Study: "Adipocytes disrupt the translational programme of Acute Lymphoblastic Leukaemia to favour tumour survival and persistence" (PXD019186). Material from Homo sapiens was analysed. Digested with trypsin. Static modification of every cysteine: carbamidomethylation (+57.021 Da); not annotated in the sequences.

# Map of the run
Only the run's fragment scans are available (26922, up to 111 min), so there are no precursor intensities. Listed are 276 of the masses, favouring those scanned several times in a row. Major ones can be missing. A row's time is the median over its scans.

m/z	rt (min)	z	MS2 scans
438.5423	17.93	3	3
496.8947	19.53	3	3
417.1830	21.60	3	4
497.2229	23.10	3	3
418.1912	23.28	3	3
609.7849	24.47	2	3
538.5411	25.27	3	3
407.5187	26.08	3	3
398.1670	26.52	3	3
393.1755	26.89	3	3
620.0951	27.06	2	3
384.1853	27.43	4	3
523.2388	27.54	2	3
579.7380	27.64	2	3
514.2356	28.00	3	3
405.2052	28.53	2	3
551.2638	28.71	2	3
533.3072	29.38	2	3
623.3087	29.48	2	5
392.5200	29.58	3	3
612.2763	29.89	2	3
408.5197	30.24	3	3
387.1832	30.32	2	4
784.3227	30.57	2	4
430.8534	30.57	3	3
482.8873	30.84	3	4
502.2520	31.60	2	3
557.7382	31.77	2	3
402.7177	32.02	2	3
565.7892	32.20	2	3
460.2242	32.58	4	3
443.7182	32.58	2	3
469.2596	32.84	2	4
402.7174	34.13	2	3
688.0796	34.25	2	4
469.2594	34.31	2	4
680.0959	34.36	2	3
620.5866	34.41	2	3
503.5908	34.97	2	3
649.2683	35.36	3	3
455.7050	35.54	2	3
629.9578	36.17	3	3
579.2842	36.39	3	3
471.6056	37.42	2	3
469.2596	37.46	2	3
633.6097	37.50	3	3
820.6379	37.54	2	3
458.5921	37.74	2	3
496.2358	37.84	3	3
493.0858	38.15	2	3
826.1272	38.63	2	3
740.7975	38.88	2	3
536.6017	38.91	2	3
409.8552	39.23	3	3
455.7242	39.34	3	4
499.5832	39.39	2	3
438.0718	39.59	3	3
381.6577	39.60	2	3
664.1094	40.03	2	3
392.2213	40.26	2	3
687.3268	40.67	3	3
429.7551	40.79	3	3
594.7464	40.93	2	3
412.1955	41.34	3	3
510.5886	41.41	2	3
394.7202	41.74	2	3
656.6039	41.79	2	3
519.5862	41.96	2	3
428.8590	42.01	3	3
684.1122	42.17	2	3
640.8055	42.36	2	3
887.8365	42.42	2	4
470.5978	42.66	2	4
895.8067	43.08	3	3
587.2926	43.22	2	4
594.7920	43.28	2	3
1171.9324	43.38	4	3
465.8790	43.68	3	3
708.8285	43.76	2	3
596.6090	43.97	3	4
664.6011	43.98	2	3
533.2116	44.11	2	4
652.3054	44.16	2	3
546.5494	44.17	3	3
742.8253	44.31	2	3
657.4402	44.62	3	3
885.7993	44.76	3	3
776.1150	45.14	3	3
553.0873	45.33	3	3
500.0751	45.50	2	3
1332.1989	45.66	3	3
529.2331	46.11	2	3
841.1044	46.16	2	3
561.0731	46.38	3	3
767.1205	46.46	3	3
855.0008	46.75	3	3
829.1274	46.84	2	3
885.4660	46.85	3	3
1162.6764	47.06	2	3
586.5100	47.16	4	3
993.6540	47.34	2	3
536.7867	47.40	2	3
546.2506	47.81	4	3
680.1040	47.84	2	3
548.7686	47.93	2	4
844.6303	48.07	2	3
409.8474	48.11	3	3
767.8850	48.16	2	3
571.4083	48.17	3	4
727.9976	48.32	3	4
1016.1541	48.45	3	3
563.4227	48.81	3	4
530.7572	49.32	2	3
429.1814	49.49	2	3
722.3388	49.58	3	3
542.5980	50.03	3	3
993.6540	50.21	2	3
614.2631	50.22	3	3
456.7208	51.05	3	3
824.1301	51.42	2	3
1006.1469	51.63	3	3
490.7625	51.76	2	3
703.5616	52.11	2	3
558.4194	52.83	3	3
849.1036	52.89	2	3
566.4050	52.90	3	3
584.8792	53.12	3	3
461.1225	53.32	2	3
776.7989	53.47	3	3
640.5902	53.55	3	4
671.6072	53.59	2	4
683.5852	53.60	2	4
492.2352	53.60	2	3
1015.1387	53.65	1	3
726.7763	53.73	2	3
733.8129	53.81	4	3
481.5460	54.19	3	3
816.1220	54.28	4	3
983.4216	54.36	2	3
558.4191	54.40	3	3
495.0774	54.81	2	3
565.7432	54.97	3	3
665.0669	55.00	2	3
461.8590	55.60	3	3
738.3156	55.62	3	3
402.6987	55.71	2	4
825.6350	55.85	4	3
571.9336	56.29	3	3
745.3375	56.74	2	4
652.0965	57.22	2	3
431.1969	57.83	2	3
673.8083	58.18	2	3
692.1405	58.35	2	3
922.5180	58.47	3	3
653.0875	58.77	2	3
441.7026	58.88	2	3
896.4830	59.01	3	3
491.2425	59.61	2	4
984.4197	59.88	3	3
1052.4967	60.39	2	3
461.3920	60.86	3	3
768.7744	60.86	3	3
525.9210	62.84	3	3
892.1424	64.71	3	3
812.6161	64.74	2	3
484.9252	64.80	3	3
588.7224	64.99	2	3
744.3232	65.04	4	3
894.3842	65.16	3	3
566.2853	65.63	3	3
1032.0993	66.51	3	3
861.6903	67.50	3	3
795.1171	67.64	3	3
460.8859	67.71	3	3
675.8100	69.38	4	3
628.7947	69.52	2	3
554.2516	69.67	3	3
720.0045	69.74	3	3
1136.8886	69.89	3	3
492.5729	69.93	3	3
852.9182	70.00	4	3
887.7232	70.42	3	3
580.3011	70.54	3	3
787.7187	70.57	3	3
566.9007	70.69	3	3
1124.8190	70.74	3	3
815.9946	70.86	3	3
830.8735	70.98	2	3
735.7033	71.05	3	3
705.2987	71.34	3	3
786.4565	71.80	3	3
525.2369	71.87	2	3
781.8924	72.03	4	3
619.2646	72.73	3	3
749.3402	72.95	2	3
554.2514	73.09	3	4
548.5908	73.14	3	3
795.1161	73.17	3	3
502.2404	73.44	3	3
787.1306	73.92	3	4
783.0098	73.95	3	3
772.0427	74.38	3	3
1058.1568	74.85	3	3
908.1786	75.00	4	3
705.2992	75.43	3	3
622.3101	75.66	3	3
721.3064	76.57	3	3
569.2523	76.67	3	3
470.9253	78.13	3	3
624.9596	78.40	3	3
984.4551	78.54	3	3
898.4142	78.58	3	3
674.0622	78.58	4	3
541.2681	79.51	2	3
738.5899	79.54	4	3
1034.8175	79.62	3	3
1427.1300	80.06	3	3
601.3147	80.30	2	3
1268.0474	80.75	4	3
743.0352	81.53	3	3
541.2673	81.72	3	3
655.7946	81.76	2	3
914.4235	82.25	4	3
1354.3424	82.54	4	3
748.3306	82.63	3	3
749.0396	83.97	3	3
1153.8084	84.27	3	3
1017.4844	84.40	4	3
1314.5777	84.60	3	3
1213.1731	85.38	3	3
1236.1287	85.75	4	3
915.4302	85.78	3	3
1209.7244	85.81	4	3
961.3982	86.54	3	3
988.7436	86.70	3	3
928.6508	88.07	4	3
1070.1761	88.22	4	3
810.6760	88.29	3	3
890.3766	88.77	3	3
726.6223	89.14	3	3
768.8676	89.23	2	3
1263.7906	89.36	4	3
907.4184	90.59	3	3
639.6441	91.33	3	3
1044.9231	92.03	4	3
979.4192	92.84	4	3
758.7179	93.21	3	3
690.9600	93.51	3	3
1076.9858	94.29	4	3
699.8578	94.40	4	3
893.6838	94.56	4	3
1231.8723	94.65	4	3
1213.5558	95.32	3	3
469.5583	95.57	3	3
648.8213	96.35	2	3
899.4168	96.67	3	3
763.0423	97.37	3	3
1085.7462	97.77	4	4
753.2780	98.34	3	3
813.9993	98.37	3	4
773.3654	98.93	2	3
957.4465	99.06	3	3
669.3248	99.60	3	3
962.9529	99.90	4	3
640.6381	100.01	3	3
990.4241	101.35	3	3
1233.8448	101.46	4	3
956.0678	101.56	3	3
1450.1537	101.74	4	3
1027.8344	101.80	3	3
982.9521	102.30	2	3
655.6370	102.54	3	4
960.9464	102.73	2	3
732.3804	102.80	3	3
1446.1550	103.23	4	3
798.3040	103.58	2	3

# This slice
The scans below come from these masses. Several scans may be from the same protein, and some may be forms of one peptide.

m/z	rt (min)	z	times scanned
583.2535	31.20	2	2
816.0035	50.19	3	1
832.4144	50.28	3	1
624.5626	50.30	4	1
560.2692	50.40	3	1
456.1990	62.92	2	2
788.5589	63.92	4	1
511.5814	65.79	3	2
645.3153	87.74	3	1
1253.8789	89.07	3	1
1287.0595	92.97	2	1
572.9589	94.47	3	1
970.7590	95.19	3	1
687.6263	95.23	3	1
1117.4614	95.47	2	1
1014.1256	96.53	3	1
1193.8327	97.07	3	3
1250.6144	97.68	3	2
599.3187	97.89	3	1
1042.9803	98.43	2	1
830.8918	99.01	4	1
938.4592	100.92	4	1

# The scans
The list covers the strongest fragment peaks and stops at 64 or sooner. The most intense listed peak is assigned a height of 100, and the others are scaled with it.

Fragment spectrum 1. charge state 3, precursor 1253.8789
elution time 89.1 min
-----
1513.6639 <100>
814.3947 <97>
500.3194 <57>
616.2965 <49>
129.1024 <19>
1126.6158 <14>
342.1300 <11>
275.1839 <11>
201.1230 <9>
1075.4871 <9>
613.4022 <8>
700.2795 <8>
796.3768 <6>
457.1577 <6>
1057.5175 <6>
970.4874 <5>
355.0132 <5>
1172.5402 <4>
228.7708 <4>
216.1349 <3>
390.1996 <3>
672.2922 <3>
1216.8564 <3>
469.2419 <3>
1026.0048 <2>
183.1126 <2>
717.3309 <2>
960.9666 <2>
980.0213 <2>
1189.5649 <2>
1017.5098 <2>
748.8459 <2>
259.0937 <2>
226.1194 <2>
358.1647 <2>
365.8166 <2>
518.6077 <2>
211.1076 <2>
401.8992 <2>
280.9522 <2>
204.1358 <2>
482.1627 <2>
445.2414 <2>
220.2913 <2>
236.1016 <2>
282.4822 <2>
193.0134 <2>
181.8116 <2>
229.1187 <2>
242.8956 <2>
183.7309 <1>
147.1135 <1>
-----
Proposed sequence: SKPSS[+79.9663]PVVS[+79.9663]EKEFNLDDNIPEDDSGVPTPEDAGK
Reliability: 60%
Alternatives: SKPS[+79.9663]SPVVS[+79.9663]EKEFNLDDNIPEDDSGVPTPEDAGK (20%); SKPS[+79.9663]S[+79.9663]PVVSEKEFNLDDNIPEDDSGVPTPEDAGK (5%); other (15%)
These differ only in where the modification sits.
Source protein: SAM and SH3 domain-containing protein 3 (SASH3, O75995)
Fragment assignments, taking the likeliest candidate:
-----
1513.6639 <100> <y15>
814.3947 <97> <y8>
500.3194 <57> <?>
616.2965 <49> <y6>
129.1024 <19> <y1-H2O>
1126.6158 <14> <?>
342.1300 <11> <internal-PED>
275.1839 <11> <?>
201.1230 <9> <internal-LD-CO>
1075.4871 <9> <?>
613.4022 <8> <?>
700.2795 <8> <?>
796.3768 <6> <y8-H2O>
457.1577 <6> <internal-PEDD>
1057.5175 <6> <y11>
970.4874 <5> <y10>
355.0132 <5> <?>
1172.5402 <4> <y12>
228.7708 <4> <?>
216.1349 <3> <b2>
390.1996 <3> <y4>
672.2922 <3> <?>
1216.8564 <3> <?>
469.2419 <3> <b5-H3PO4>
1026.0048 <2> <?>
183.1126 <2> <?>
717.3309 <2> <?>
960.9666 <2> <?>
980.0213 <2> <?>
1189.5649 <2> <?>
1017.5098 <2> <?>
748.8459 <2> <?>
259.0937 <2> <?>
226.1194 <2> <?>
358.1647 <2> <?>
365.8166 <2> <?>
518.6077 <2> <?>
211.1076 <2> <?>
401.8992 <2> <?>
280.9522 <2> <?>
204.1358 <2> <y2>
482.1627 <2> <?>
445.2414 <2> <?>
220.2913 <2> <?>
236.1016 <2> <?>
282.4822 <2> <?>
193.0134 <2> <?>
181.8116 <2> <?>
229.1187 <2> <internal-LD>
242.8956 <2> <?>
183.7309 <1> <?>
147.1135 <1> <y1>
-----

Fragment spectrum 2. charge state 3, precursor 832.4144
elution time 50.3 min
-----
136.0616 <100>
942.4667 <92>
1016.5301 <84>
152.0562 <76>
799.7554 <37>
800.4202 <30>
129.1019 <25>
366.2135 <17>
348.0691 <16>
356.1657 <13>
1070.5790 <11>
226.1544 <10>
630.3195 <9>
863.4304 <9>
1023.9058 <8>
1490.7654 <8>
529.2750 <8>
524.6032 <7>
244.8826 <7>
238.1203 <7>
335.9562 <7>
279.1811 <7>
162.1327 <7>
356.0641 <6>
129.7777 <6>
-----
Proposed sequence: KPAS[+79.9663]PPLPATQQEKPSQTPEAGR
Reliability: 90%
Source protein: Capping protein-inhibiting regulator of actin dynamics (CRACD, Q6ZU35)
Fragment assignments:
-----
136.0616 <100> <?>
942.4667 <92> <y9>
1016.5301 <84> <y19++>
152.0562 <76> <?>
799.7554 <37> <precursor-H3PO4+++>
800.4202 <30> <?>
129.1019 <25> <?>
366.2135 <17> <b4-H3PO4>
348.0691 <16> <?>
356.1657 <13> <?>
1070.5790 <11> <y10>
226.1544 <10> <b2>
630.3195 <9> <y6>
863.4304 <9> <?>
1023.9058 <8> <?>
1490.7654 <8> <?>
529.2750 <8> <y5>
524.6032 <7> <?>
244.8826 <7> <?>
238.1203 <7> <?>
335.9562 <7> <?>
279.1811 <7> <b3-H2O>
162.1327 <7> <?>
356.0641 <6> <?>
129.7777 <6> <?>
-----

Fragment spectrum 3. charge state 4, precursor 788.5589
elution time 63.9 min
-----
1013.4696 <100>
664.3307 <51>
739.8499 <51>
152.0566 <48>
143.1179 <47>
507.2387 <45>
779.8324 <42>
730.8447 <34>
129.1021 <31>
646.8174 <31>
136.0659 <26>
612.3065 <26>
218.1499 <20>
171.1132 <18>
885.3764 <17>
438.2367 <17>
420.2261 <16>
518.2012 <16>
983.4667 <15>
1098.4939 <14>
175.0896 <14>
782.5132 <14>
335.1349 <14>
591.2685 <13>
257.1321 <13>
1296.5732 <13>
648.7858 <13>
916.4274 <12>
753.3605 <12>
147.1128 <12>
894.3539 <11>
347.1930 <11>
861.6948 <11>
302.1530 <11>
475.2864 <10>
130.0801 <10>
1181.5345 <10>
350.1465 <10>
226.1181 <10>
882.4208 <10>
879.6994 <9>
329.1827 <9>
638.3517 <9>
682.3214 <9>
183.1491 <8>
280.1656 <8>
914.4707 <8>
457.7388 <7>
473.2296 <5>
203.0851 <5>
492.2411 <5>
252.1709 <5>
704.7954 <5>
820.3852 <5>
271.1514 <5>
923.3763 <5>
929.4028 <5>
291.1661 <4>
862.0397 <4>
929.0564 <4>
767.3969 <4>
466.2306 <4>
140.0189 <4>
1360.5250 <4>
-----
Proposed sequence: GLMAGGRPEGQYS[+79.9663]EDEDT[+79.9663]DTDEYKEAK
Reliability: 65%
Alternatives: GLMAGGRPEGQY[+79.9663]SEDEDT[+79.9663]DTDEYKEAK (30%)
These differ only in where the modification sits.
Source protein: Chaperone Ric-8A (RIC8A, Q9NPQ8)
Fragment assignments, taking the likeliest candidate:
-----
1013.4696 <100> <?>
664.3307 <51> <?>
739.8499 <51> <?>
152.0566 <48> <?>
143.1179 <47> <a2>
507.2387 <45> <?>
779.8324 <42> <?>
730.8447 <34> <?>
129.1021 <31> <y1-H2O>
646.8174 <31> <?>
136.0659 <26> <?>
612.3065 <26> <?>
218.1499 <20> <y2>
171.1132 <18> <b2>
885.3764 <17> <?>
438.2367 <17> <?>
420.2261 <16> <?>
518.2012 <16> <?>
983.4667 <15> <y8>
1098.4939 <14> <y9>
175.0896 <14> <?>
782.5132 <14> <?>
335.1349 <14> <?>
591.2685 <13> <y10-H3PO4++>
257.1321 <13> <?>
1296.5732 <13> <?>
648.7858 <13> <y11-H3PO4++>
916.4274 <12> <?>
753.3605 <12> <?>
147.1128 <12> <y1>
894.3539 <11> <?>
347.1930 <11> <y3>
861.6948 <11> <?>
302.1530 <11> <b3>
475.2864 <10> <y4>
130.0801 <10> <?>
1181.5345 <10> <y10-H3PO4>
350.1465 <10> <?>
226.1181 <10> <?>
882.4208 <10> <y7>
879.6994 <9> <?>
329.1827 <9> <y3-H2O>
638.3517 <9> <y5>
682.3214 <9> <?>
183.1491 <8> <?>
280.1656 <8> <?>
914.4707 <8> <?>
457.7388 <7> <?>
473.2296 <5> <?>
203.0851 <5> <?>
492.2411 <5> <y8++>
252.1709 <5> <?>
704.7954 <5> <?>
820.3852 <5> <?>
271.1514 <5> <internal-GGR>
923.3763 <5> <?>
929.4028 <5> <?>
291.1661 <4> <?>
862.0397 <4> <?>
929.0564 <4> <?>
767.3969 <4> <y6>
466.2306 <4> <?>
140.0189 <4> <?>
1360.5250 <4> <?>
-----

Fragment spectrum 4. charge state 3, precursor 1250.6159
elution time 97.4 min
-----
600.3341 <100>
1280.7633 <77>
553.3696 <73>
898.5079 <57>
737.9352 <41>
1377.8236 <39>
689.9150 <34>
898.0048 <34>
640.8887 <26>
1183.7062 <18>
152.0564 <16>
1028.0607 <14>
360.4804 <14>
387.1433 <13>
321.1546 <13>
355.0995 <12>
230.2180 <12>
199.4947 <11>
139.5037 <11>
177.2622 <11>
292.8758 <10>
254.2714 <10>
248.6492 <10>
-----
Proposed sequence: KPSKYPLCSADAAVSTT[+79.9663]PPGS[+79.9663]PPPPPPLPEPPVLK
Reliability: 15%
Alternatives: KPSKYPLCSADAAVS[+79.9663]TTPPGS[+79.9663]PPPPPPLPEPPVLK (10%); KPSKYPLCS[+79.9663]ADAAVSTTPPGS[+79.9663]PPPPPPLPEPPVLK (5%); KPS[+79.9663]KYPLCSADAAVSTTPPGS[+79.9663]PPPPPPLPEPPVLK (5%); other (65%)
These differ only in where the modification sits.
Source protein: Death-inducer obliterator 1 (DIDO1, Q9BTC0), if the peptide is right
Fragment assignments, taking the likeliest candidate:
-----
600.3341 <100> <?>
1280.7633 <77> <y12>
553.3696 <73> <y5>
898.5079 <57> <y18-H3PO4++ iso1>
737.9352 <41> <y14++>
1377.8236 <39> <y13>
689.9150 <34> <?>
898.0048 <34> <y18-H3PO4++>
640.8887 <26> <y12++>
1183.7062 <18> <y11>
152.0564 <16> <?>
1028.0607 <14> <?>
360.4804 <14> <?>
387.1433 <13> <?>
321.1546 <13> <?>
355.0995 <12> <?>
230.2180 <12> <?>
199.4947 <11> <?>
139.5037 <11> <?>
177.2622 <11> <?>
292.8758 <10> <?>
254.2714 <10> <?>
248.6492 <10> <?>
-----

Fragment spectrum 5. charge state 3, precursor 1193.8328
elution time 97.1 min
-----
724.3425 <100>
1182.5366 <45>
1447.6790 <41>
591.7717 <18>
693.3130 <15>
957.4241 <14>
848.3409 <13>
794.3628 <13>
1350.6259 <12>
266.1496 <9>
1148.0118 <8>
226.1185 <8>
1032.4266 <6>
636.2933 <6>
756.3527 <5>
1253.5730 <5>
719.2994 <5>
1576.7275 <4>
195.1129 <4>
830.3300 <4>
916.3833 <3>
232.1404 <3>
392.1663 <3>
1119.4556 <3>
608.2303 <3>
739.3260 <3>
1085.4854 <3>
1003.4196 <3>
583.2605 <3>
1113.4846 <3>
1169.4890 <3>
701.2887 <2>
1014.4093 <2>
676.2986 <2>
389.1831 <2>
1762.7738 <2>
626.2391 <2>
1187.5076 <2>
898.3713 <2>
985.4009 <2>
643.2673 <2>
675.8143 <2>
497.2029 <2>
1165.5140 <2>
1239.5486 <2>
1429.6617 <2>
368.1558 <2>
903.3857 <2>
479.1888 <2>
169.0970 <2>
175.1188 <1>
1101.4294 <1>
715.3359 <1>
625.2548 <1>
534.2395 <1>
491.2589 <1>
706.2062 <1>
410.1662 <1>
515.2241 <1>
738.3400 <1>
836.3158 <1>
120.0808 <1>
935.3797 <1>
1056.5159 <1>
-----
Proposed sequence: QAS[+79.9663]TGSELCSPSPGSGSFGEEPPAPQYTGPFCGR
Reliability: 35%
Alternatives: QASTGS[+79.9663]ELCSPSPGSGSFGEEPPAPQYTGPFCGR (30%); QAST[+79.9663]GSELCSPSPGSGSFGEEPPAPQYTGPFCGR (20%); QASTGSELCS[+79.9663]PSPGSGSFGEEPPAPQYTGPFCGR (5%)
These differ only in where the modification sits.
Source protein: SAM and SH3 domain-containing protein 3 (SASH3, O75995)
Fragment assignments, taking the likeliest candidate:
-----
724.3425 <100> <y13++>
1182.5366 <45> <y10>
1447.6790 <41> <y13>
591.7717 <18> <y10++>
693.3130 <15> <y6>
957.4241 <14> <y8>
848.3409 <13> <?>
794.3628 <13> <y7>
1350.6259 <12> <y12>
266.1496 <9> <internal-PPA>
1148.0118 <8> <y22++>
226.1185 <8> <internal-PQ>
1032.4266 <6> <?>
636.2933 <6> <y5>
756.3527 <5> <b8-H3PO4>
1253.5730 <5> <y11>
719.2994 <5> <?>
1576.7275 <4> <y14>
195.1129 <4> <internal-PP>
830.3300 <4> <?>
916.3833 <3> <b9-H3PO4>
232.1404 <3> <y2>
392.1663 <3> <?>
1119.4556 <3> <?>
608.2303 <3> <?>
739.3260 <3> <?>
1085.4854 <3> <y9>
1003.4196 <3> <b10-H3PO4>
583.2605 <3> <y10-NH3++>
1113.4846 <3> <?>
1169.4890 <3> <?>
701.2887 <2> <?>
1014.4093 <2> <?>
676.2986 <2> <?>
389.1831 <2> <internal-PQY>
1762.7738 <2> <y16>
626.2391 <2> <?>
1187.5076 <2> <b12-H3PO4>
898.3713 <2> <?>
985.4009 <2> <?>
643.2673 <2> <b7-H3PO4>
675.8143 <2> <y12++>
497.2029 <2> <?>
1165.5140 <2> <y10-NH3>
1239.5486 <2> <?>
1429.6617 <2> <y13-H2O>
368.1558 <2> <?>
903.3857 <2> <?>
479.1888 <2> <?>
169.0970 <2> <internal-PA>
175.1188 <1> <y1>
1101.4294 <1> <?>
715.3359 <1> <y13-H2O++>
625.2548 <1> <?>
534.2395 <1> <y9-H2O++>
491.2589 <1> <internal-PPAPQ>
706.2062 <1> <?>
410.1662 <1> <?>
515.2241 <1> <?>
738.3400 <1> <?>
836.3158 <1> <b8-H2O>
120.0808 <1> <Imm-F>
935.3797 <1> <?>
1056.5159 <1> <?>
-----

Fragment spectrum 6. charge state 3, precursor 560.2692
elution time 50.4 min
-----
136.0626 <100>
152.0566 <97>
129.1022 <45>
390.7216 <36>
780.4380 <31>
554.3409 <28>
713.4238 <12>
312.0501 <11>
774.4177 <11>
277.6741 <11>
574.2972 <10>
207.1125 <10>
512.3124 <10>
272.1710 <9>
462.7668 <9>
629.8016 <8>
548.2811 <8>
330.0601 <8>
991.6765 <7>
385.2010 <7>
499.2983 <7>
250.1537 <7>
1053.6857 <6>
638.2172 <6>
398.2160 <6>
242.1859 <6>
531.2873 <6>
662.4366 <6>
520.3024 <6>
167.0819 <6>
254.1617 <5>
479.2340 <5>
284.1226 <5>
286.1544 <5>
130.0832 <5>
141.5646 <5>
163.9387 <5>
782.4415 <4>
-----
Proposed sequence: RPESFTT[+79.9663]PEGPKPR
Reliability: 50%
Alternatives: RPES[+79.9663]FTTPEGPKPR (25%); RPESFT[+79.9663]TPEGPKPR (15%)
These differ only in where the modification sits.
Source protein: Histone RNA hairpin-binding protein (SLBP, Q14493)
Fragment assignments, taking the likeliest candidate:
-----
136.0626 <100> <?>
152.0566 <97> <?>
129.1022 <45> <?>
390.7216 <36> <y7++>
780.4380 <31> <y7>
554.3409 <28> <y5>
713.4238 <12> <?>
312.0501 <11> <?>
774.4177 <11> <?>
277.6741 <11> <y5++>
574.2972 <10> <?>
207.1125 <10> <?>
512.3124 <10> <?>
272.1710 <9> <y2>
462.7668 <9> <?>
629.8016 <8> <?>
548.2811 <8> <?>
330.0601 <8> <?>
991.6765 <7> <?>
385.2010 <7> <?>
499.2983 <7> <?>
250.1537 <7> <?>
1053.6857 <6> <?>
638.2172 <6> <?>
398.2160 <6> <?>
242.1859 <6> <?>
531.2873 <6> <?>
662.4366 <6> <?>
520.3024 <6> <?>
167.0819 <6> <?>
254.1617 <5> <b2>
479.2340 <5> <?>
284.1226 <5> <internal-PEG>
286.1544 <5> <?>
130.0832 <5> <?>
141.5646 <5> <?>
163.9387 <5> <?>
782.4415 <4> <?>
-----

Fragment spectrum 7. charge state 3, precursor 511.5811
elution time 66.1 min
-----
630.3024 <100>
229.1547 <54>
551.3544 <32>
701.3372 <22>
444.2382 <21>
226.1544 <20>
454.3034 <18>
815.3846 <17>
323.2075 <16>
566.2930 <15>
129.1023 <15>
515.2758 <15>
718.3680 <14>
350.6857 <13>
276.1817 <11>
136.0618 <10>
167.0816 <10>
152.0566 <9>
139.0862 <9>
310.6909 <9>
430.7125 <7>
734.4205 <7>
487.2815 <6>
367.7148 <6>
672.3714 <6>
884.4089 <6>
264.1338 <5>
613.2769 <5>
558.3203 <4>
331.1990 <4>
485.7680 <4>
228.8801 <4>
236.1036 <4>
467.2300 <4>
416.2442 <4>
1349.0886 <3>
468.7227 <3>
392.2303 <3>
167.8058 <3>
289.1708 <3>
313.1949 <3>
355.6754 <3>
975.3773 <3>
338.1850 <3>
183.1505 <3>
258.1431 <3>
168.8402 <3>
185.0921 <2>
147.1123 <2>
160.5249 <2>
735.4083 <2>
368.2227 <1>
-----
Proposed sequence: RVGMADANS[+79.9663]PPKPL
Reliability: 99%
Source protein: DNA (cytosine-5)-methyltransferase 1 (DNMT1, P26358)
Fragment assignments:
-----
630.3024 <100> <b6>
229.1547 <54> <y2>
551.3544 <32> <y5>
701.3372 <22> <b7>
444.2382 <21> <b4>
226.1544 <20> <internal-PK>
454.3034 <18> <y4>
815.3846 <17> <b8>
323.2075 <16> <internal-PPK>
566.2930 <15> <?>
129.1023 <15> <?>
515.2758 <15> <b5>
718.3680 <14> <?>
350.6857 <13> <?>
276.1817 <11> <y5++>
136.0618 <10> <?>
167.0816 <10> <?>
152.0566 <9> <?>
139.0862 <9> <?>
310.6909 <9> <y6-H3PO4++>
430.7125 <7> <?>
734.4205 <7> <y7-H3PO4>
487.2815 <6> <a5>
367.7148 <6> <y7-H3PO4++>
672.3714 <6> <?>
884.4089 <6> <b9-H3PO4>
264.1338 <5> <?>
613.2769 <5> <b6-NH3>
558.3203 <4> <?>
331.1990 <4> <?>
485.7680 <4> <?>
228.8801 <4> <?>
236.1036 <4> <?>
467.2300 <4> <?>
416.2442 <4> <a4>
1349.0886 <3> <?>
468.7227 <3> <?>
392.2303 <3> <?>
167.8058 <3> <?>
289.1708 <3> <?>
313.1949 <3> <b3>
355.6754 <3> <?>
975.3773 <3> <?>
338.1850 <3> <?>
183.1505 <3> <?>
258.1431 <3> <b5++>
168.8402 <3> <?>
185.0921 <2> <?>
147.1123 <2> <?>
160.5249 <2> <?>
735.4083 <2> <?>
368.2227 <1> <?>
-----

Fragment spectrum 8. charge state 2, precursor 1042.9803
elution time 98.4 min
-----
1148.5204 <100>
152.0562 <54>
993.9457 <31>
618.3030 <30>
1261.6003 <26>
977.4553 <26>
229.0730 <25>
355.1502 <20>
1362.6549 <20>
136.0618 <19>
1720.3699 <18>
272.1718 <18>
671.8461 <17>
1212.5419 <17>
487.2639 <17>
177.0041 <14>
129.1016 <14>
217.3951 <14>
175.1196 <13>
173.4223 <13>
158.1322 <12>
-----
Proposed sequence: LLS[+79.9663]NSQTLGNDMLMNTPR
Reliability: 45%
Alternatives: LLSNS[+79.9663]QTLGNDMLMNTPR (40%)
These differ only in where the modification sits.
Source protein: TIMELESS-interacting protein (TIPIN, Q9BVW5)
Fragment assignments, taking the likeliest candidate:
-----
1148.5204 <100> <y10>
152.0562 <54> <?>
993.9457 <31> <?>
618.3030 <30> <y5>
1261.6003 <26> <y11>
977.4553 <26> <y8>
229.0730 <25> <?>
355.1502 <20> <?>
1362.6549 <20> <y12>
136.0618 <19> <?>
1720.3699 <18> <?>
272.1718 <18> <y2>
671.8461 <17> <?>
1212.5419 <17> <?>
487.2639 <17> <y4>
177.0041 <14> <?>
129.1016 <14> <?>
217.3951 <14> <?>
175.1196 <13> <y1>
173.4223 <13> <?>
158.1322 <12> <?>
-----

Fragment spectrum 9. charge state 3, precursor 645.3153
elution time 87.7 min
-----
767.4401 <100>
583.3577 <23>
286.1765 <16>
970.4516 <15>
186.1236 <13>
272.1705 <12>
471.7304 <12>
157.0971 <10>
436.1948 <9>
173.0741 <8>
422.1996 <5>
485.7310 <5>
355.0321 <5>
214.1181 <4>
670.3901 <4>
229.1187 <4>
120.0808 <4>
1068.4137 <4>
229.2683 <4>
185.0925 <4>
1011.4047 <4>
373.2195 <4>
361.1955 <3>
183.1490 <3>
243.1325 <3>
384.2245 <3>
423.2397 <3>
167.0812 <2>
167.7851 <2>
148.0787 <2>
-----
Proposed sequence: S[+79.9663]PS[+79.9663]PLRGNVVPSPLPTR
Reliability: 90%
Source protein: Calcium-regulated heat-stable protein 1 (CARHSP1, Q9Y2V2)
Fragment assignments:
-----
767.4401 <100> <y7>
583.3577 <23> <y5>
286.1765 <16> <?>
970.4516 <15> <b9-H3PO4>
186.1236 <13> <internal-NV-CO>
272.1705 <12> <?>
471.7304 <12> <?>
157.0971 <10> <internal-PS-CO>
436.1948 <9> <b8-H3PO4++>
173.0741 <8> <?>
422.1996 <5> <?>
485.7310 <5> <b9-H3PO4++>
355.0321 <5> <?>
214.1181 <4> <internal-NV>
670.3901 <4> <y6>
229.1187 <4> <?>
120.0808 <4> <?>
1068.4137 <4> <?>
229.2683 <4> <?>
185.0925 <4> <internal-PS>
1011.4047 <4> <?>
373.2195 <4> <y3>
361.1955 <3> <?>
183.1490 <3> <?>
243.1325 <3> <?>
384.2245 <3> <y7++>
423.2397 <3> <?>
167.0812 <2> <b2-H3PO4>
167.7851 <2> <?>
148.0787 <2> <?>
-----

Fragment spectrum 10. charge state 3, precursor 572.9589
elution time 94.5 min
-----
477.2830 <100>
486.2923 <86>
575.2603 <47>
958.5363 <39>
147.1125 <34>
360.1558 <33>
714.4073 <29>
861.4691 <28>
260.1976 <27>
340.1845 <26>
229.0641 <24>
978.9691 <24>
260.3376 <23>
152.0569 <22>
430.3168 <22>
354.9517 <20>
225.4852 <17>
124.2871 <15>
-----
Proposed sequence: KT[+79.9663]PPAPSPFDLPELK
Reliability: 99%
Source protein: Chromosome-associated kinesin KIF4A (KIF4A, O95239)
Fragment assignments:
-----
477.2830 <100> <b5-H3PO4>
486.2923 <86> <y4>
575.2603 <47> <b5>
958.5363 <39> <y8>
147.1125 <34> <y1>
360.1558 <33> <internal-PFD>
714.4073 <29> <y6>
861.4691 <28> <y7>
260.1976 <27> <y2>
340.1845 <26> <internal-LPE>
229.0641 <24> <?>
978.9691 <24> <?>
260.3376 <23> <?>
152.0569 <22> <?>
430.3168 <22> <?>
354.9517 <20> <?>
225.4852 <17> <?>
124.2871 <15> <?>
-----

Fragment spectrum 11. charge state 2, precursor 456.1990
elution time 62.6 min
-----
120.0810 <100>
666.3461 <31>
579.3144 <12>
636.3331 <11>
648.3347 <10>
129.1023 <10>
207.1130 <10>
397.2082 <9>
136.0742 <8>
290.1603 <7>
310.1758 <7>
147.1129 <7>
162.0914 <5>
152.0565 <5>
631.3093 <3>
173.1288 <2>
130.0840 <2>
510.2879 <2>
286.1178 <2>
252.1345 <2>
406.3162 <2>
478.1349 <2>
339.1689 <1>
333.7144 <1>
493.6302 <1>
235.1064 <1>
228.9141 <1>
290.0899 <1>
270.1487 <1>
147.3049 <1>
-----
Proposed sequence: FSS[+79.9663]LSYK
Reliability: 99%
Source protein: Phosphoprotein associated with glycosphingolipid-enriched microdomains 1 (PAG1, Q9NWQ8)
Fragment assignments:
-----
120.0810 <100> <Imm-F>
666.3461 <31> <y6-H3PO4>
579.3144 <12> <y5-H3PO4>
636.3331 <11> <?>
648.3347 <10> <?>
129.1023 <10> <y1-H2O>
207.1130 <10> <a2>
397.2082 <9> <y3>
136.0742 <8> <Imm-Y>
290.1603 <7> <y5-H3PO4++>
310.1758 <7> <y2>
147.1129 <7> <y1>
162.0914 <5> <?>
152.0565 <5> <?>
631.3093 <3> <?>
173.1288 <2> <?>
130.0840 <2> <y1-NH3>
510.2879 <2> <y4>
286.1178 <2> <?>
252.1345 <2> <?>
406.3162 <2> <?>
478.1349 <2> <?>
339.1689 <1> <?>
333.7144 <1> <?>
493.6302 <1> <?>
235.1064 <1> <b2>
228.9141 <1> <?>
290.0899 <1> <?>
270.1487 <1> <?>
147.3049 <1> <?>
-----

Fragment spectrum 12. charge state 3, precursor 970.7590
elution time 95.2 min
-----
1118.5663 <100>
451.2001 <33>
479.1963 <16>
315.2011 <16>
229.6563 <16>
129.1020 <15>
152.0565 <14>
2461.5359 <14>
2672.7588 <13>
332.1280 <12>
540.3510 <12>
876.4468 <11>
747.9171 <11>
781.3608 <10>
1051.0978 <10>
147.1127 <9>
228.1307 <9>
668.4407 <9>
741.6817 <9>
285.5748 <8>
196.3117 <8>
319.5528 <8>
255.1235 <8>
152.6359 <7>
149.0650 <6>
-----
Proposed sequence: SPM[+15.9949]FPALGEASS[+79.9663]DDDLFQS[+79.9663]AKPKPAK
Reliability: 25%
Alternatives: SPM[+15.9949]FPALGEAS[+79.9663]SDDDLFQS[+79.9663]AKPKPAK (25%); SPM[+15.9949]FPALGEAS[+79.9663]S[+79.9663]DDDLFQSAKPKPAK (10%); other (40%)
These differ only in where the modification sits.
Source protein: WASH complex subunit 2A (WASHC2A, Q641Q2) (or a close relative), if the peptide is right
Fragment assignments, taking the likeliest candidate:
-----
1118.5663 <100> <?>
451.2001 <33> <a4>
479.1963 <16> <b4>
315.2011 <16> <y3>
229.6563 <16> <?>
129.1020 <15> <y1-H2O>
152.0565 <14> <?>
2461.5359 <14> <?>
2672.7588 <13> <?>
332.1280 <12> <b3>
540.3510 <12> <y5>
876.4468 <11> <?>
747.9171 <11> <?>
781.3608 <10> <?>
1051.0978 <10> <?>
147.1127 <9> <y1>
228.1307 <9> <?>
668.4407 <9> <y6>
741.6817 <9> <?>
285.5748 <8> <?>
196.3117 <8> <?>
319.5528 <8> <?>
255.1235 <8> <?>
152.6359 <7> <?>
149.0650 <6> <?>
-----

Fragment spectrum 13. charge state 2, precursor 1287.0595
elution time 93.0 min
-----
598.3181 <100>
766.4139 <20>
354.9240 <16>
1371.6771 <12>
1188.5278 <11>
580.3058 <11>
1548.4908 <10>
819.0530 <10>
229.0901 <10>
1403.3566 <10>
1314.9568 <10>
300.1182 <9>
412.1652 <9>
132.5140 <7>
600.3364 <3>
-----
Proposed sequence: YETPSDAIEVIS[+79.9663]PASS[+79.9663]PAPPQEK
Reliability: 25%
Alternatives: YET[+79.9663]PSDAIEVISPASS[+79.9663]PAPPQEK (15%); YETPS[+79.9663]DAIEVISPASS[+79.9663]PAPPQEK (5%); YETPSDAIEVIS[+79.9663]PAS[+79.9663]SPAPPQEK (5%); other (50%)
These differ only in where the modification sits.
Source protein: Nuclear receptor corepressor 1 (NCOR1, O75376), if the peptide is right
Fragment assignments, taking the likeliest candidate:
-----
598.3181 <100> <y5>
766.4139 <20> <y7>
354.9240 <16> <?>
1371.6771 <12> <?>
1188.5278 <11> <y11>
580.3058 <11> <y5-H2O>
1548.4908 <10> <?>
819.0530 <10> <?>
229.0901 <10> <?>
1403.3566 <10> <?>
1314.9568 <10> <?>
300.1182 <9> <internal-PSD>
412.1652 <9> <?>
132.5140 <7> <?>
600.3364 <3> <?>
-----

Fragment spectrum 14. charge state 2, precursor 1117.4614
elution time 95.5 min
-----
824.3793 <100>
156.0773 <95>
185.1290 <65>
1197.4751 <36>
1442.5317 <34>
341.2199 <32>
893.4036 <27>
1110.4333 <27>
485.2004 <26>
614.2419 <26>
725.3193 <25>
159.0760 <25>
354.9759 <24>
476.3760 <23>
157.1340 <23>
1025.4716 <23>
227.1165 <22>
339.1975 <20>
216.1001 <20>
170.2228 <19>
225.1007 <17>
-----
Proposed sequence: ALASNTSFFSGCS[+79.9663]PIEEEAH
Reliability: 95%
Source protein: Chromosome-associated kinesin KIF4A (KIF4A, O95239) (or a close relative)
Fragment assignments:
-----
824.3793 <100> <y7>
156.0773 <95> <y1>
185.1290 <65> <b2>
1197.4751 <36> <?>
1442.5317 <34> <y12>
341.2199 <32> <?>
893.4036 <27> <y8-H3PO4>
1110.4333 <27> <?>
485.2004 <26> <y4>
614.2419 <26> <y5>
725.3193 <25> <?>
159.0760 <25> <internal-AS>
354.9759 <24> <?>
476.3760 <23> <?>
157.1340 <23> <a2>
1025.4716 <23> <?>
227.1165 <22> <y2>
339.1975 <20> <?>
216.1001 <20> <internal-NT>
170.2228 <19> <?>
225.1007 <17> <?>
-----

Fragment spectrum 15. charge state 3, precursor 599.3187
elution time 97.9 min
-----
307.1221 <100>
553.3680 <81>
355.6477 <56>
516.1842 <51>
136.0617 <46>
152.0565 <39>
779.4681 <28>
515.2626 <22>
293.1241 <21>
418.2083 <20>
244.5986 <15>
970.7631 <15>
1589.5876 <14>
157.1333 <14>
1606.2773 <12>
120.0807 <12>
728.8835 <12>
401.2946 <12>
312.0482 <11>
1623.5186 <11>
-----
Proposed sequence: PGS[+79.9663]PPPPPPLPEPPVLK
Reliability: 90%
Source protein: Death-inducer obliterator 1 (DIDO1, Q9BTC0)
Fragment assignments:
-----
307.1221 <100> <?>
553.3680 <81> <y5>
355.6477 <56> <?>
516.1842 <51> <b5>
136.0617 <46> <?>
152.0565 <39> <?>
779.4681 <28> <y7>
515.2626 <22> <b6-H3PO4>
293.1241 <21> <?>
418.2083 <20> <b5-H3PO4>
244.5986 <15> <?>
970.7631 <15> <?>
1589.5876 <14> <?>
157.1333 <14> <?>
1606.2773 <12> <?>
120.0807 <12> <?>
728.8835 <12> <?>
401.2946 <12> <?>
312.0482 <11> <?>
1623.5186 <11> <?>
-----

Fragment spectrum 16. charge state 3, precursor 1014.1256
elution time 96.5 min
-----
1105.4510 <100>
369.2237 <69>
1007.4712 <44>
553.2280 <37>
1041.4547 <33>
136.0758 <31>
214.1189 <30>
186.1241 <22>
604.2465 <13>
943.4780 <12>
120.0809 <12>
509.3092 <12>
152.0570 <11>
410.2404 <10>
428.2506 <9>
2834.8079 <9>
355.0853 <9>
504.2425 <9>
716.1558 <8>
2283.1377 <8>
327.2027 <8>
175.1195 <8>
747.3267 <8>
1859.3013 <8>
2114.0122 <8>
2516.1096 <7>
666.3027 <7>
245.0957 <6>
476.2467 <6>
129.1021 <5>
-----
Proposed sequence: NVLTVGSVSSEELDENYVPM[+15.9949]NPNS[+79.9663]PPR
Reliability: 90%
Source protein: GRB2-associated-binding protein 1 (GAB1, Q13480)
Fragment assignments:
-----
1105.4510 <100> <y9>
369.2237 <69> <y3>
1007.4712 <44> <y9-H3PO4>
553.2280 <37> <y9++>
1041.4547 <33> <y9-CH4SO>
136.0758 <31> <Imm-Y>
214.1189 <30> <b2>
186.1241 <22> <a2>
604.2465 <13> <?>
943.4780 <12> <?>
120.0809 <12> <?>
509.3092 <12> <b5-H2O>
152.0570 <11> <?>
410.2404 <10> <b4-H2O>
428.2506 <9> <b4>
2834.8079 <9> <?>
355.0853 <9> <?>
504.2425 <9> <y9-H3PO4++>
716.1558 <8> <?>
2283.1377 <8> <?>
327.2027 <8> <b3>
175.1195 <8> <y1>
747.3267 <8> <?>
1859.3013 <8> <?>
2114.0122 <8> <?>
2516.1096 <7> <?>
666.3027 <7> <?>
245.0957 <6> <internal-PM[+15.9949]>
476.2467 <6> <?>
129.1021 <5> <?>
-----

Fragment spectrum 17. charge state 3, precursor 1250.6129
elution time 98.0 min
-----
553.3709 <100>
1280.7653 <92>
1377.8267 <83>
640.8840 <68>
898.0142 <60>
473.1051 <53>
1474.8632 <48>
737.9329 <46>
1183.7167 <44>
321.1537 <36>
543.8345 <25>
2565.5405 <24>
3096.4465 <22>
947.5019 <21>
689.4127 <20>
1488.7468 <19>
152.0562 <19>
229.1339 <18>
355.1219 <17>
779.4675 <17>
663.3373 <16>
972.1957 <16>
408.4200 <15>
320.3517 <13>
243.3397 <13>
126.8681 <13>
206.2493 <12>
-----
Proposed sequence: KPSKYPLCSADAAVSTT[+79.9663]PPGS[+79.9663]PPPPPPLPEPPVLK
Reliability: 45%
Alternatives: KPSKYPLCSADAAVS[+79.9663]TTPPGS[+79.9663]PPPPPPLPEPPVLK (20%); KPSKYPLCSADAAVST[+79.9663]TPPGS[+79.9663]PPPPPPLPEPPVLK (15%); other (20%)
These differ only in where the modification sits.
Source protein: Death-inducer obliterator 1 (DIDO1, Q9BTC0), if the peptide is right
Fragment assignments, taking the likeliest candidate:
-----
553.3709 <100> <y5>
1280.7653 <92> <y12>
1377.8267 <83> <y13>
640.8840 <68> <y12++>
898.0142 <60> <y18-H3PO4++>
473.1051 <53> <?>
1474.8632 <48> <y14>
737.9329 <46> <y14++>
1183.7167 <44> <y11>
321.1537 <36> <?>
543.8345 <25> <y10++>
2565.5405 <24> <?>
3096.4465 <22> <?>
947.5019 <21> <?>
689.4127 <20> <y13++>
1488.7468 <19> <b14>
152.0562 <19> <?>
229.1339 <18> <?>
355.1219 <17> <?>
779.4675 <17> <y7>
663.3373 <16> <?>
972.1957 <16> <?>
408.4200 <15> <?>
320.3517 <13> <?>
243.3397 <13> <?>
126.8681 <13> <?>
206.2493 <12> <?>
-----

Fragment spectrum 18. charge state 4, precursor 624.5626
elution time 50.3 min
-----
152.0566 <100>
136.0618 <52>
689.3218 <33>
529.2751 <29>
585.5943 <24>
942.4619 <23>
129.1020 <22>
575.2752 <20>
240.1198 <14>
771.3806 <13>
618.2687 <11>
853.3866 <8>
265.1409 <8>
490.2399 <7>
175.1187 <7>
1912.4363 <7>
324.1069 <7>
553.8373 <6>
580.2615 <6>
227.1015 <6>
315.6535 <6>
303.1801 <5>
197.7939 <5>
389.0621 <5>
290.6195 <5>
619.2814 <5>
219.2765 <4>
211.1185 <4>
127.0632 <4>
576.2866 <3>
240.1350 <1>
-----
Proposed sequence: KPAS[+79.9663]PPLPATQQEKPSQTPEAGR
Reliability: 60%
Alternatives: other (40%)
Source protein: Capping protein-inhibiting regulator of actin dynamics (CRACD, Q6ZU35), if the peptide is right
Fragment assignments:
-----
152.0566 <100> <?>
136.0618 <52> <?>
689.3218 <33> <?>
529.2751 <29> <y5>
585.5943 <24> <?>
942.4619 <23> <y9>
129.1020 <22> <?>
575.2752 <20> <?>
240.1198 <14> <?>
771.3806 <13> <b7>
618.2687 <11> <?>
853.3866 <8> <?>
265.1409 <8> <y5++>
490.2399 <7> <?>
175.1187 <7> <y1>
1912.4363 <7> <?>
324.1069 <7> <?>
553.8373 <6> <?>
580.2615 <6> <?>
227.1015 <6> <?>
315.6535 <6> <?>
303.1801 <5> <y3>
197.7939 <5> <?>
389.0621 <5> <?>
290.6195 <5> <?>
619.2814 <5> <?>
219.2765 <4> <?>
211.1185 <4> <?>
127.0632 <4> <?>
576.2866 <3> <b11-NH3++>
240.1350 <1> <?>
-----

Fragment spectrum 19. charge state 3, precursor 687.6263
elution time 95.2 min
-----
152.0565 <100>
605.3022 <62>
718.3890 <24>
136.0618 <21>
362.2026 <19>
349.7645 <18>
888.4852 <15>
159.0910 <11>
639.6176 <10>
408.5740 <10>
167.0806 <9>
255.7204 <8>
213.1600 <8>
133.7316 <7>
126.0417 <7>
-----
Proposed sequence: DTQS[+79.9663]PSTCSEGLLGWSQK
Reliability: 35%
Alternatives: DTQSPS[+79.9663]TCSEGLLGWSQK (10%); DTQSPSTCS[+79.9663]EGLLGWSQK (5%); other (50%)
These differ only in where the modification sits.
Source protein: 182 kDa tankyrase-1-binding protein (TNKS1BP1, Q9C0C2), if the peptide is right
Fragment assignments, taking the likeliest candidate:
-----
152.0565 <100> <?>
605.3022 <62> <y5>
718.3890 <24> <y6>
136.0618 <21> <?>
362.2026 <19> <y3>
349.7645 <18> <?>
888.4852 <15> <y8>
159.0910 <11> <Imm-W>
639.6176 <10> <?>
408.5740 <10> <?>
167.0806 <9> <?>
255.7204 <8> <?>
213.1600 <8> <?>
133.7316 <7> <?>
126.0417 <7> <?>
-----

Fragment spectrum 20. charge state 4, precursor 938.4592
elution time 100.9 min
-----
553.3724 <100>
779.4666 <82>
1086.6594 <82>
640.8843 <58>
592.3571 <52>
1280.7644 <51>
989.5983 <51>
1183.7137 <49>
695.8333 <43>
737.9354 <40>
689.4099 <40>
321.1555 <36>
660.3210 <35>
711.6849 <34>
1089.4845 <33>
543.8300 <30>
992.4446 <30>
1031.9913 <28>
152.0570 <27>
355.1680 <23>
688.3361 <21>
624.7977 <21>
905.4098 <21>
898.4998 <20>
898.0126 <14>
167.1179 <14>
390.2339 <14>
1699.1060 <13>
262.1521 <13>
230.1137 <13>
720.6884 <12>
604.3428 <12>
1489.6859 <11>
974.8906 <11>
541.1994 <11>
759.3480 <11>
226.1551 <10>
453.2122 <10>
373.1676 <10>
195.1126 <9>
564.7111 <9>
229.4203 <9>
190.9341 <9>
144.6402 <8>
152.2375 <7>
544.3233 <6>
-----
Proposed sequence: KPSKYPLCSADAAVSTT[+79.9663]PPGS[+79.9663]PPPPPPLPEPPVLK at M+1
Reliability: 35%
Alternatives: KPSKYPLCSADAAVS[+79.9663]TTPPGS[+79.9663]PPPPPPLPEPPVLK at M+1 (15%); KPSKYPLCS[+79.9663]ADAAVSTTPPGS[+79.9663]PPPPPPLPEPPVLK at M+1 (10%); KPSKYPLCSADAAVST[+79.9663]TPPGS[+79.9663]PPPPPPLPEPPVLK at M+1 (5%); other (35%)
These differ only in where the modification sits.
Source protein: Death-inducer obliterator 1 (DIDO1, Q9BTC0), if the peptide is right
Fragment assignments, taking the likeliest candidate:
-----
553.3724 <100> <y5>
779.4666 <82> <y7>
1086.6594 <82> <y10>
640.8843 <58> <y12++>
592.3571 <52> <y11++>
1280.7644 <51> <y12>
989.5983 <51> <y9>
1183.7137 <49> <y11>
695.8333 <43> <?>
737.9354 <40> <y14++>
689.4099 <40> <y13++>
321.1555 <36> <?>
660.3210 <35> <?>
711.6849 <34> <?>
1089.4845 <33> <b21-H3PO4++>
543.8300 <30> <y10++>
992.4446 <30> <?>
1031.9913 <28> <?>
152.0570 <27> <?>
355.1680 <23> <?>
688.3361 <21> <?>
624.7977 <21> <?>
905.4098 <21> <?>
898.4998 <20> <?>
898.0126 <14> <y18-H3PO4++>
167.1179 <14> <internal-PP-CO>
390.2339 <14> <y7++>
1699.1060 <13> <?>
262.1521 <13> <?>
230.1137 <13> <?>
720.6884 <12> <?>
604.3428 <12> <b5>
1489.6859 <11> <?>
974.8906 <11> <?>
541.1994 <11> <?>
759.3480 <11> <?>
226.1551 <10> <b2>
453.2122 <10> <?>
373.1676 <10> <?>
195.1126 <9> <internal-PP>
564.7111 <9> <?>
229.4203 <9> <?>
190.9341 <9> <?>
144.6402 <8> <?>
152.2375 <7> <?>
544.3233 <6> <?>
-----

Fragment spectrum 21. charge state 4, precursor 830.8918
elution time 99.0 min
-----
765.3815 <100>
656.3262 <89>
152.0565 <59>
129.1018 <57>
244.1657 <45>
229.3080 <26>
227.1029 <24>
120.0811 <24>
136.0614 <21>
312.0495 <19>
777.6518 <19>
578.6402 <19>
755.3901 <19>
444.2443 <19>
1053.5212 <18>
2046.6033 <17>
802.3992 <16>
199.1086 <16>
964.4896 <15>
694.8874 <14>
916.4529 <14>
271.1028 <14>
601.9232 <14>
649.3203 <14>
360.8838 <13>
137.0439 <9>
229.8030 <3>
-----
Proposed sequence: PEEMDKPLIS[+79.9663]LHLVDS[+79.9663]DSSLAKVPDEAPK
Reliability: 10%
Alternatives: PEEMDKPLIS[+79.9663]LHLVDSDS[+79.9663]SLAKVPDEAPK (10%); PEEMDKPLIS[+79.9663]LHLVDSDSS[+79.9663]LAKVPDEAPK (10%); PEEMDKPLISLHLVDS[+79.9663]DS[+79.9663]SLAKVPDEAPK (10%); other (60%)
These differ only in where the modification sits.
Source protein: Metalloreductase STEAP3 (STEAP3, Q658P3), if the peptide is right
Fragment assignments, taking the likeliest candidate:
-----
765.3815 <100> <?>
656.3262 <89> <y6>
152.0565 <59> <?>
129.1018 <57> <y1-H2O>
244.1657 <45> <y2>
229.3080 <26> <?>
227.1029 <24> <b2>
120.0811 <24> <?>
136.0614 <21> <?>
312.0495 <19> <?>
777.6518 <19> <?>
578.6402 <19> <?>
755.3901 <19> <y7>
444.2443 <19> <y4>
1053.5212 <18> <b9>
2046.6033 <17> <?>
802.3992 <16> <?>
199.1086 <16> <a2>
964.4896 <15> <?>
694.8874 <14> <?>
916.4529 <14> <?>
271.1028 <14> <?>
601.9232 <14> <?>
649.3203 <14> <?>
360.8838 <13> <?>
137.0439 <9> <?>
229.8030 <3> <?>
-----

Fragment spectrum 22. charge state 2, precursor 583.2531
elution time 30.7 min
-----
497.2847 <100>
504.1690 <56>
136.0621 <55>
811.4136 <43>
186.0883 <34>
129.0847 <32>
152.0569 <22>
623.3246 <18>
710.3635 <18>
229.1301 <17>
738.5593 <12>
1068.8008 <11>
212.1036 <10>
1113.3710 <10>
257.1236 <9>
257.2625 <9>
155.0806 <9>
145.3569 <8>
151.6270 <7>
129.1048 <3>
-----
Proposed sequence: GAGATSGS[+79.9663]PPAGR
Reliability: 85%
Alternatives: GAGATS[+79.9663]GSPPAGR (5%)
These differ only in where the modification sits.
Source protein: Methylated-DNA--protein-cysteine methyltransferase (MGMT, P16455)
Fragment assignments, taking the likeliest candidate:
-----
497.2847 <100> <y5>
504.1690 <56> <?>
136.0621 <55> <?>
811.4136 <43> <y9-H3PO4>
186.0883 <34> <b3>
129.0847 <32> <?>
152.0569 <22> <?>
623.3246 <18> <y7-H3PO4>
710.3635 <18> <y8-H3PO4>
229.1301 <17> <a4>
738.5593 <12> <?>
1068.8008 <11> <?>
212.1036 <10> <?>
1113.3710 <10> <?>
257.1236 <9> <b4>
257.2625 <9> <?>
155.0806 <9> <?>
145.3569 <8> <?>
151.6270 <7> <?>
129.1048 <3> <?>
-----

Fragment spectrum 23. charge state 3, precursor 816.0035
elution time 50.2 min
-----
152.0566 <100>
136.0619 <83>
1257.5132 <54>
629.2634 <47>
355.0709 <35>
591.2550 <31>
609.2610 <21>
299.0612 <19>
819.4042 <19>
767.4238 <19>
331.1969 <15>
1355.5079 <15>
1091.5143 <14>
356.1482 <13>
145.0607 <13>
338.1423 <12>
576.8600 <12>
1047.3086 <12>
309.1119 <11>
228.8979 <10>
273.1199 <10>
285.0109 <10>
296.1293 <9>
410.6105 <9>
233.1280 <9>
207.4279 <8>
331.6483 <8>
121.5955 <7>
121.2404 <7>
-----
Proposed sequence: HEAPSSPISGQPCGDDQNAS[+79.9663]PSK
Reliability: 60%
Alternatives: other (40%)
Source protein: Nuclear receptor corepressor 1 (NCOR1, O75376), if the peptide is right
Fragment assignments:
-----
152.0566 <100> <?>
136.0619 <83> <?>
1257.5132 <54> <y12-H3PO4>
629.2634 <47> <y12-H3PO4++>
355.0709 <35> <?>
591.2550 <31> <b6-H2O>
609.2610 <21> <b6>
299.0612 <19> <?>
819.4042 <19> <b8>
767.4238 <19> <?>
331.1969 <15> <y3>
1355.5079 <15> <y12>
1091.5143 <14> <b11>
356.1482 <13> <?>
145.0607 <13> <?>
338.1423 <12> <b3>
576.8600 <12> <?>
1047.3086 <12> <?>
309.1119 <11> <?>
228.8979 <10> <?>
273.1199 <10> <internal-SGQ>
285.0109 <10> <?>
296.1293 <9> <b6-H2O++>
410.6105 <9> <?>
233.1280 <9> <?>
207.4279 <8> <?>
331.6483 <8> <?>
121.5955 <7> <?>
121.2404 <7> <?>
-----

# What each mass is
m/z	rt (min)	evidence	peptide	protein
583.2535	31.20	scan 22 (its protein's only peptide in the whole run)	GAGATSGS[+79.9663]PPAGR (site uncertain)	MGMT (rests on one peptide)
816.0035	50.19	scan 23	HEAPSSPISGQPCGDDQNAS[+79.9663]PSK (uncertain)	NCOR1, if the peptide is right
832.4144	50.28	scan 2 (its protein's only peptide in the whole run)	KPAS[+79.9663]PPLPATQQEKPSQTPEAGR	CRACD (rests on one peptide)
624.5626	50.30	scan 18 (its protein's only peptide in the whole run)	KPAS[+79.9663]PPLPATQQEKPSQTPEAGR (uncertain)	CRACD, if the peptide is right (rests on one peptide)
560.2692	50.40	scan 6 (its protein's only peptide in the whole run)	RPESFTT[+79.9663]PEGPKPR (site uncertain)	SLBP (rests on one peptide)
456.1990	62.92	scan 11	FSS[+79.9663]LSYK	PAG1
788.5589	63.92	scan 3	GLMAGGRPEGQYS[+79.9663]EDEDT[+79.9663]DTDEYKEAK (site uncertain)	RIC8A
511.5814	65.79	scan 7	RVGMADANS[+79.9663]PPKPL	DNMT1
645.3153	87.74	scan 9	S[+79.9663]PS[+79.9663]PLRGNVVPSPLPTR	CARHSP1
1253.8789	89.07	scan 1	SKPSS[+79.9663]PVVS[+79.9663]EKEFNLDDNIPEDDSGVPTPEDAGK (site uncertain)	SASH3
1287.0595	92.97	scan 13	YETPSDAIEVIS[+79.9663]PASS[+79.9663]PAPPQEK (only a guess)	NCOR1, if the peptide is right
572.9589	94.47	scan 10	KT[+79.9663]PPAPSPFDLPELK	KIF4A
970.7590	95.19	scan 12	SPM[+15.9949]FPALGEASS[+79.9663]DDDLFQS[+79.9663]AKPKPAK (only a guess)	WASHC2A (or a close relative), if the peptide is right
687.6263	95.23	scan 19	DTQS[+79.9663]PSTCSEGLLGWSQK (only a guess)	TNKS1BP1, if the peptide is right
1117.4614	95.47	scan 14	ALASNTSFFSGCS[+79.9663]PIEEEAH	KIF4A (or a close relative)
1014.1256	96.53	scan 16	NVLTVGSVSSEELDENYVPM[+15.9949]NPNS[+79.9663]PPR	GAB1
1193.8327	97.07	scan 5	QAS[+79.9663]TGSELCSPSPGSGSFGEEPPAPQYTGPFCGR (site uncertain)	SASH3
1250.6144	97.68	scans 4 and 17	KPSKYPLCSADAAVSTT[+79.9663]PPGS[+79.9663]PPPPPPLPEPPVLK (only a guess)	DIDO1, if the peptide is right
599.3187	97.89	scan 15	PGS[+79.9663]PPPPPPLPEPPVLK	DIDO1
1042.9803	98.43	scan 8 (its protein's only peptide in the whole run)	LLS[+79.9663]NSQTLGNDMLMNTPR (site uncertain)	TIPIN (rests on one peptide)
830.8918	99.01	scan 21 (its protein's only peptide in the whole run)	PEEMDKPLIS[+79.9663]LHLVDS[+79.9663]DSSLAKVPDEAPK (only a guess)	STEAP3, if the peptide is right (rests on one peptide)
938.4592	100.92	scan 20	KPSKYPLCSADAAVSTT[+79.9663]PPGS[+79.9663]PPPPPPLPEPPVLK at M+1 (only a guess)	DIDO1, if the peptide is right

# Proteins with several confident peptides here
- Scans 1 and 5: 2 peptides of SAM and SH3 domain-containing protein 3 (SASH3, O75995). These scans cover residues 34-67 and 144-177 of its 380 residues.
- Scans 10 and 14: 2 peptides of Chromosome-associated kinesin KIF4A (KIF4A, O95239). These scans cover residues 1180-1194 and 1213-1232 of its 1232 residues. 1 of the peptides could also come from a close relative.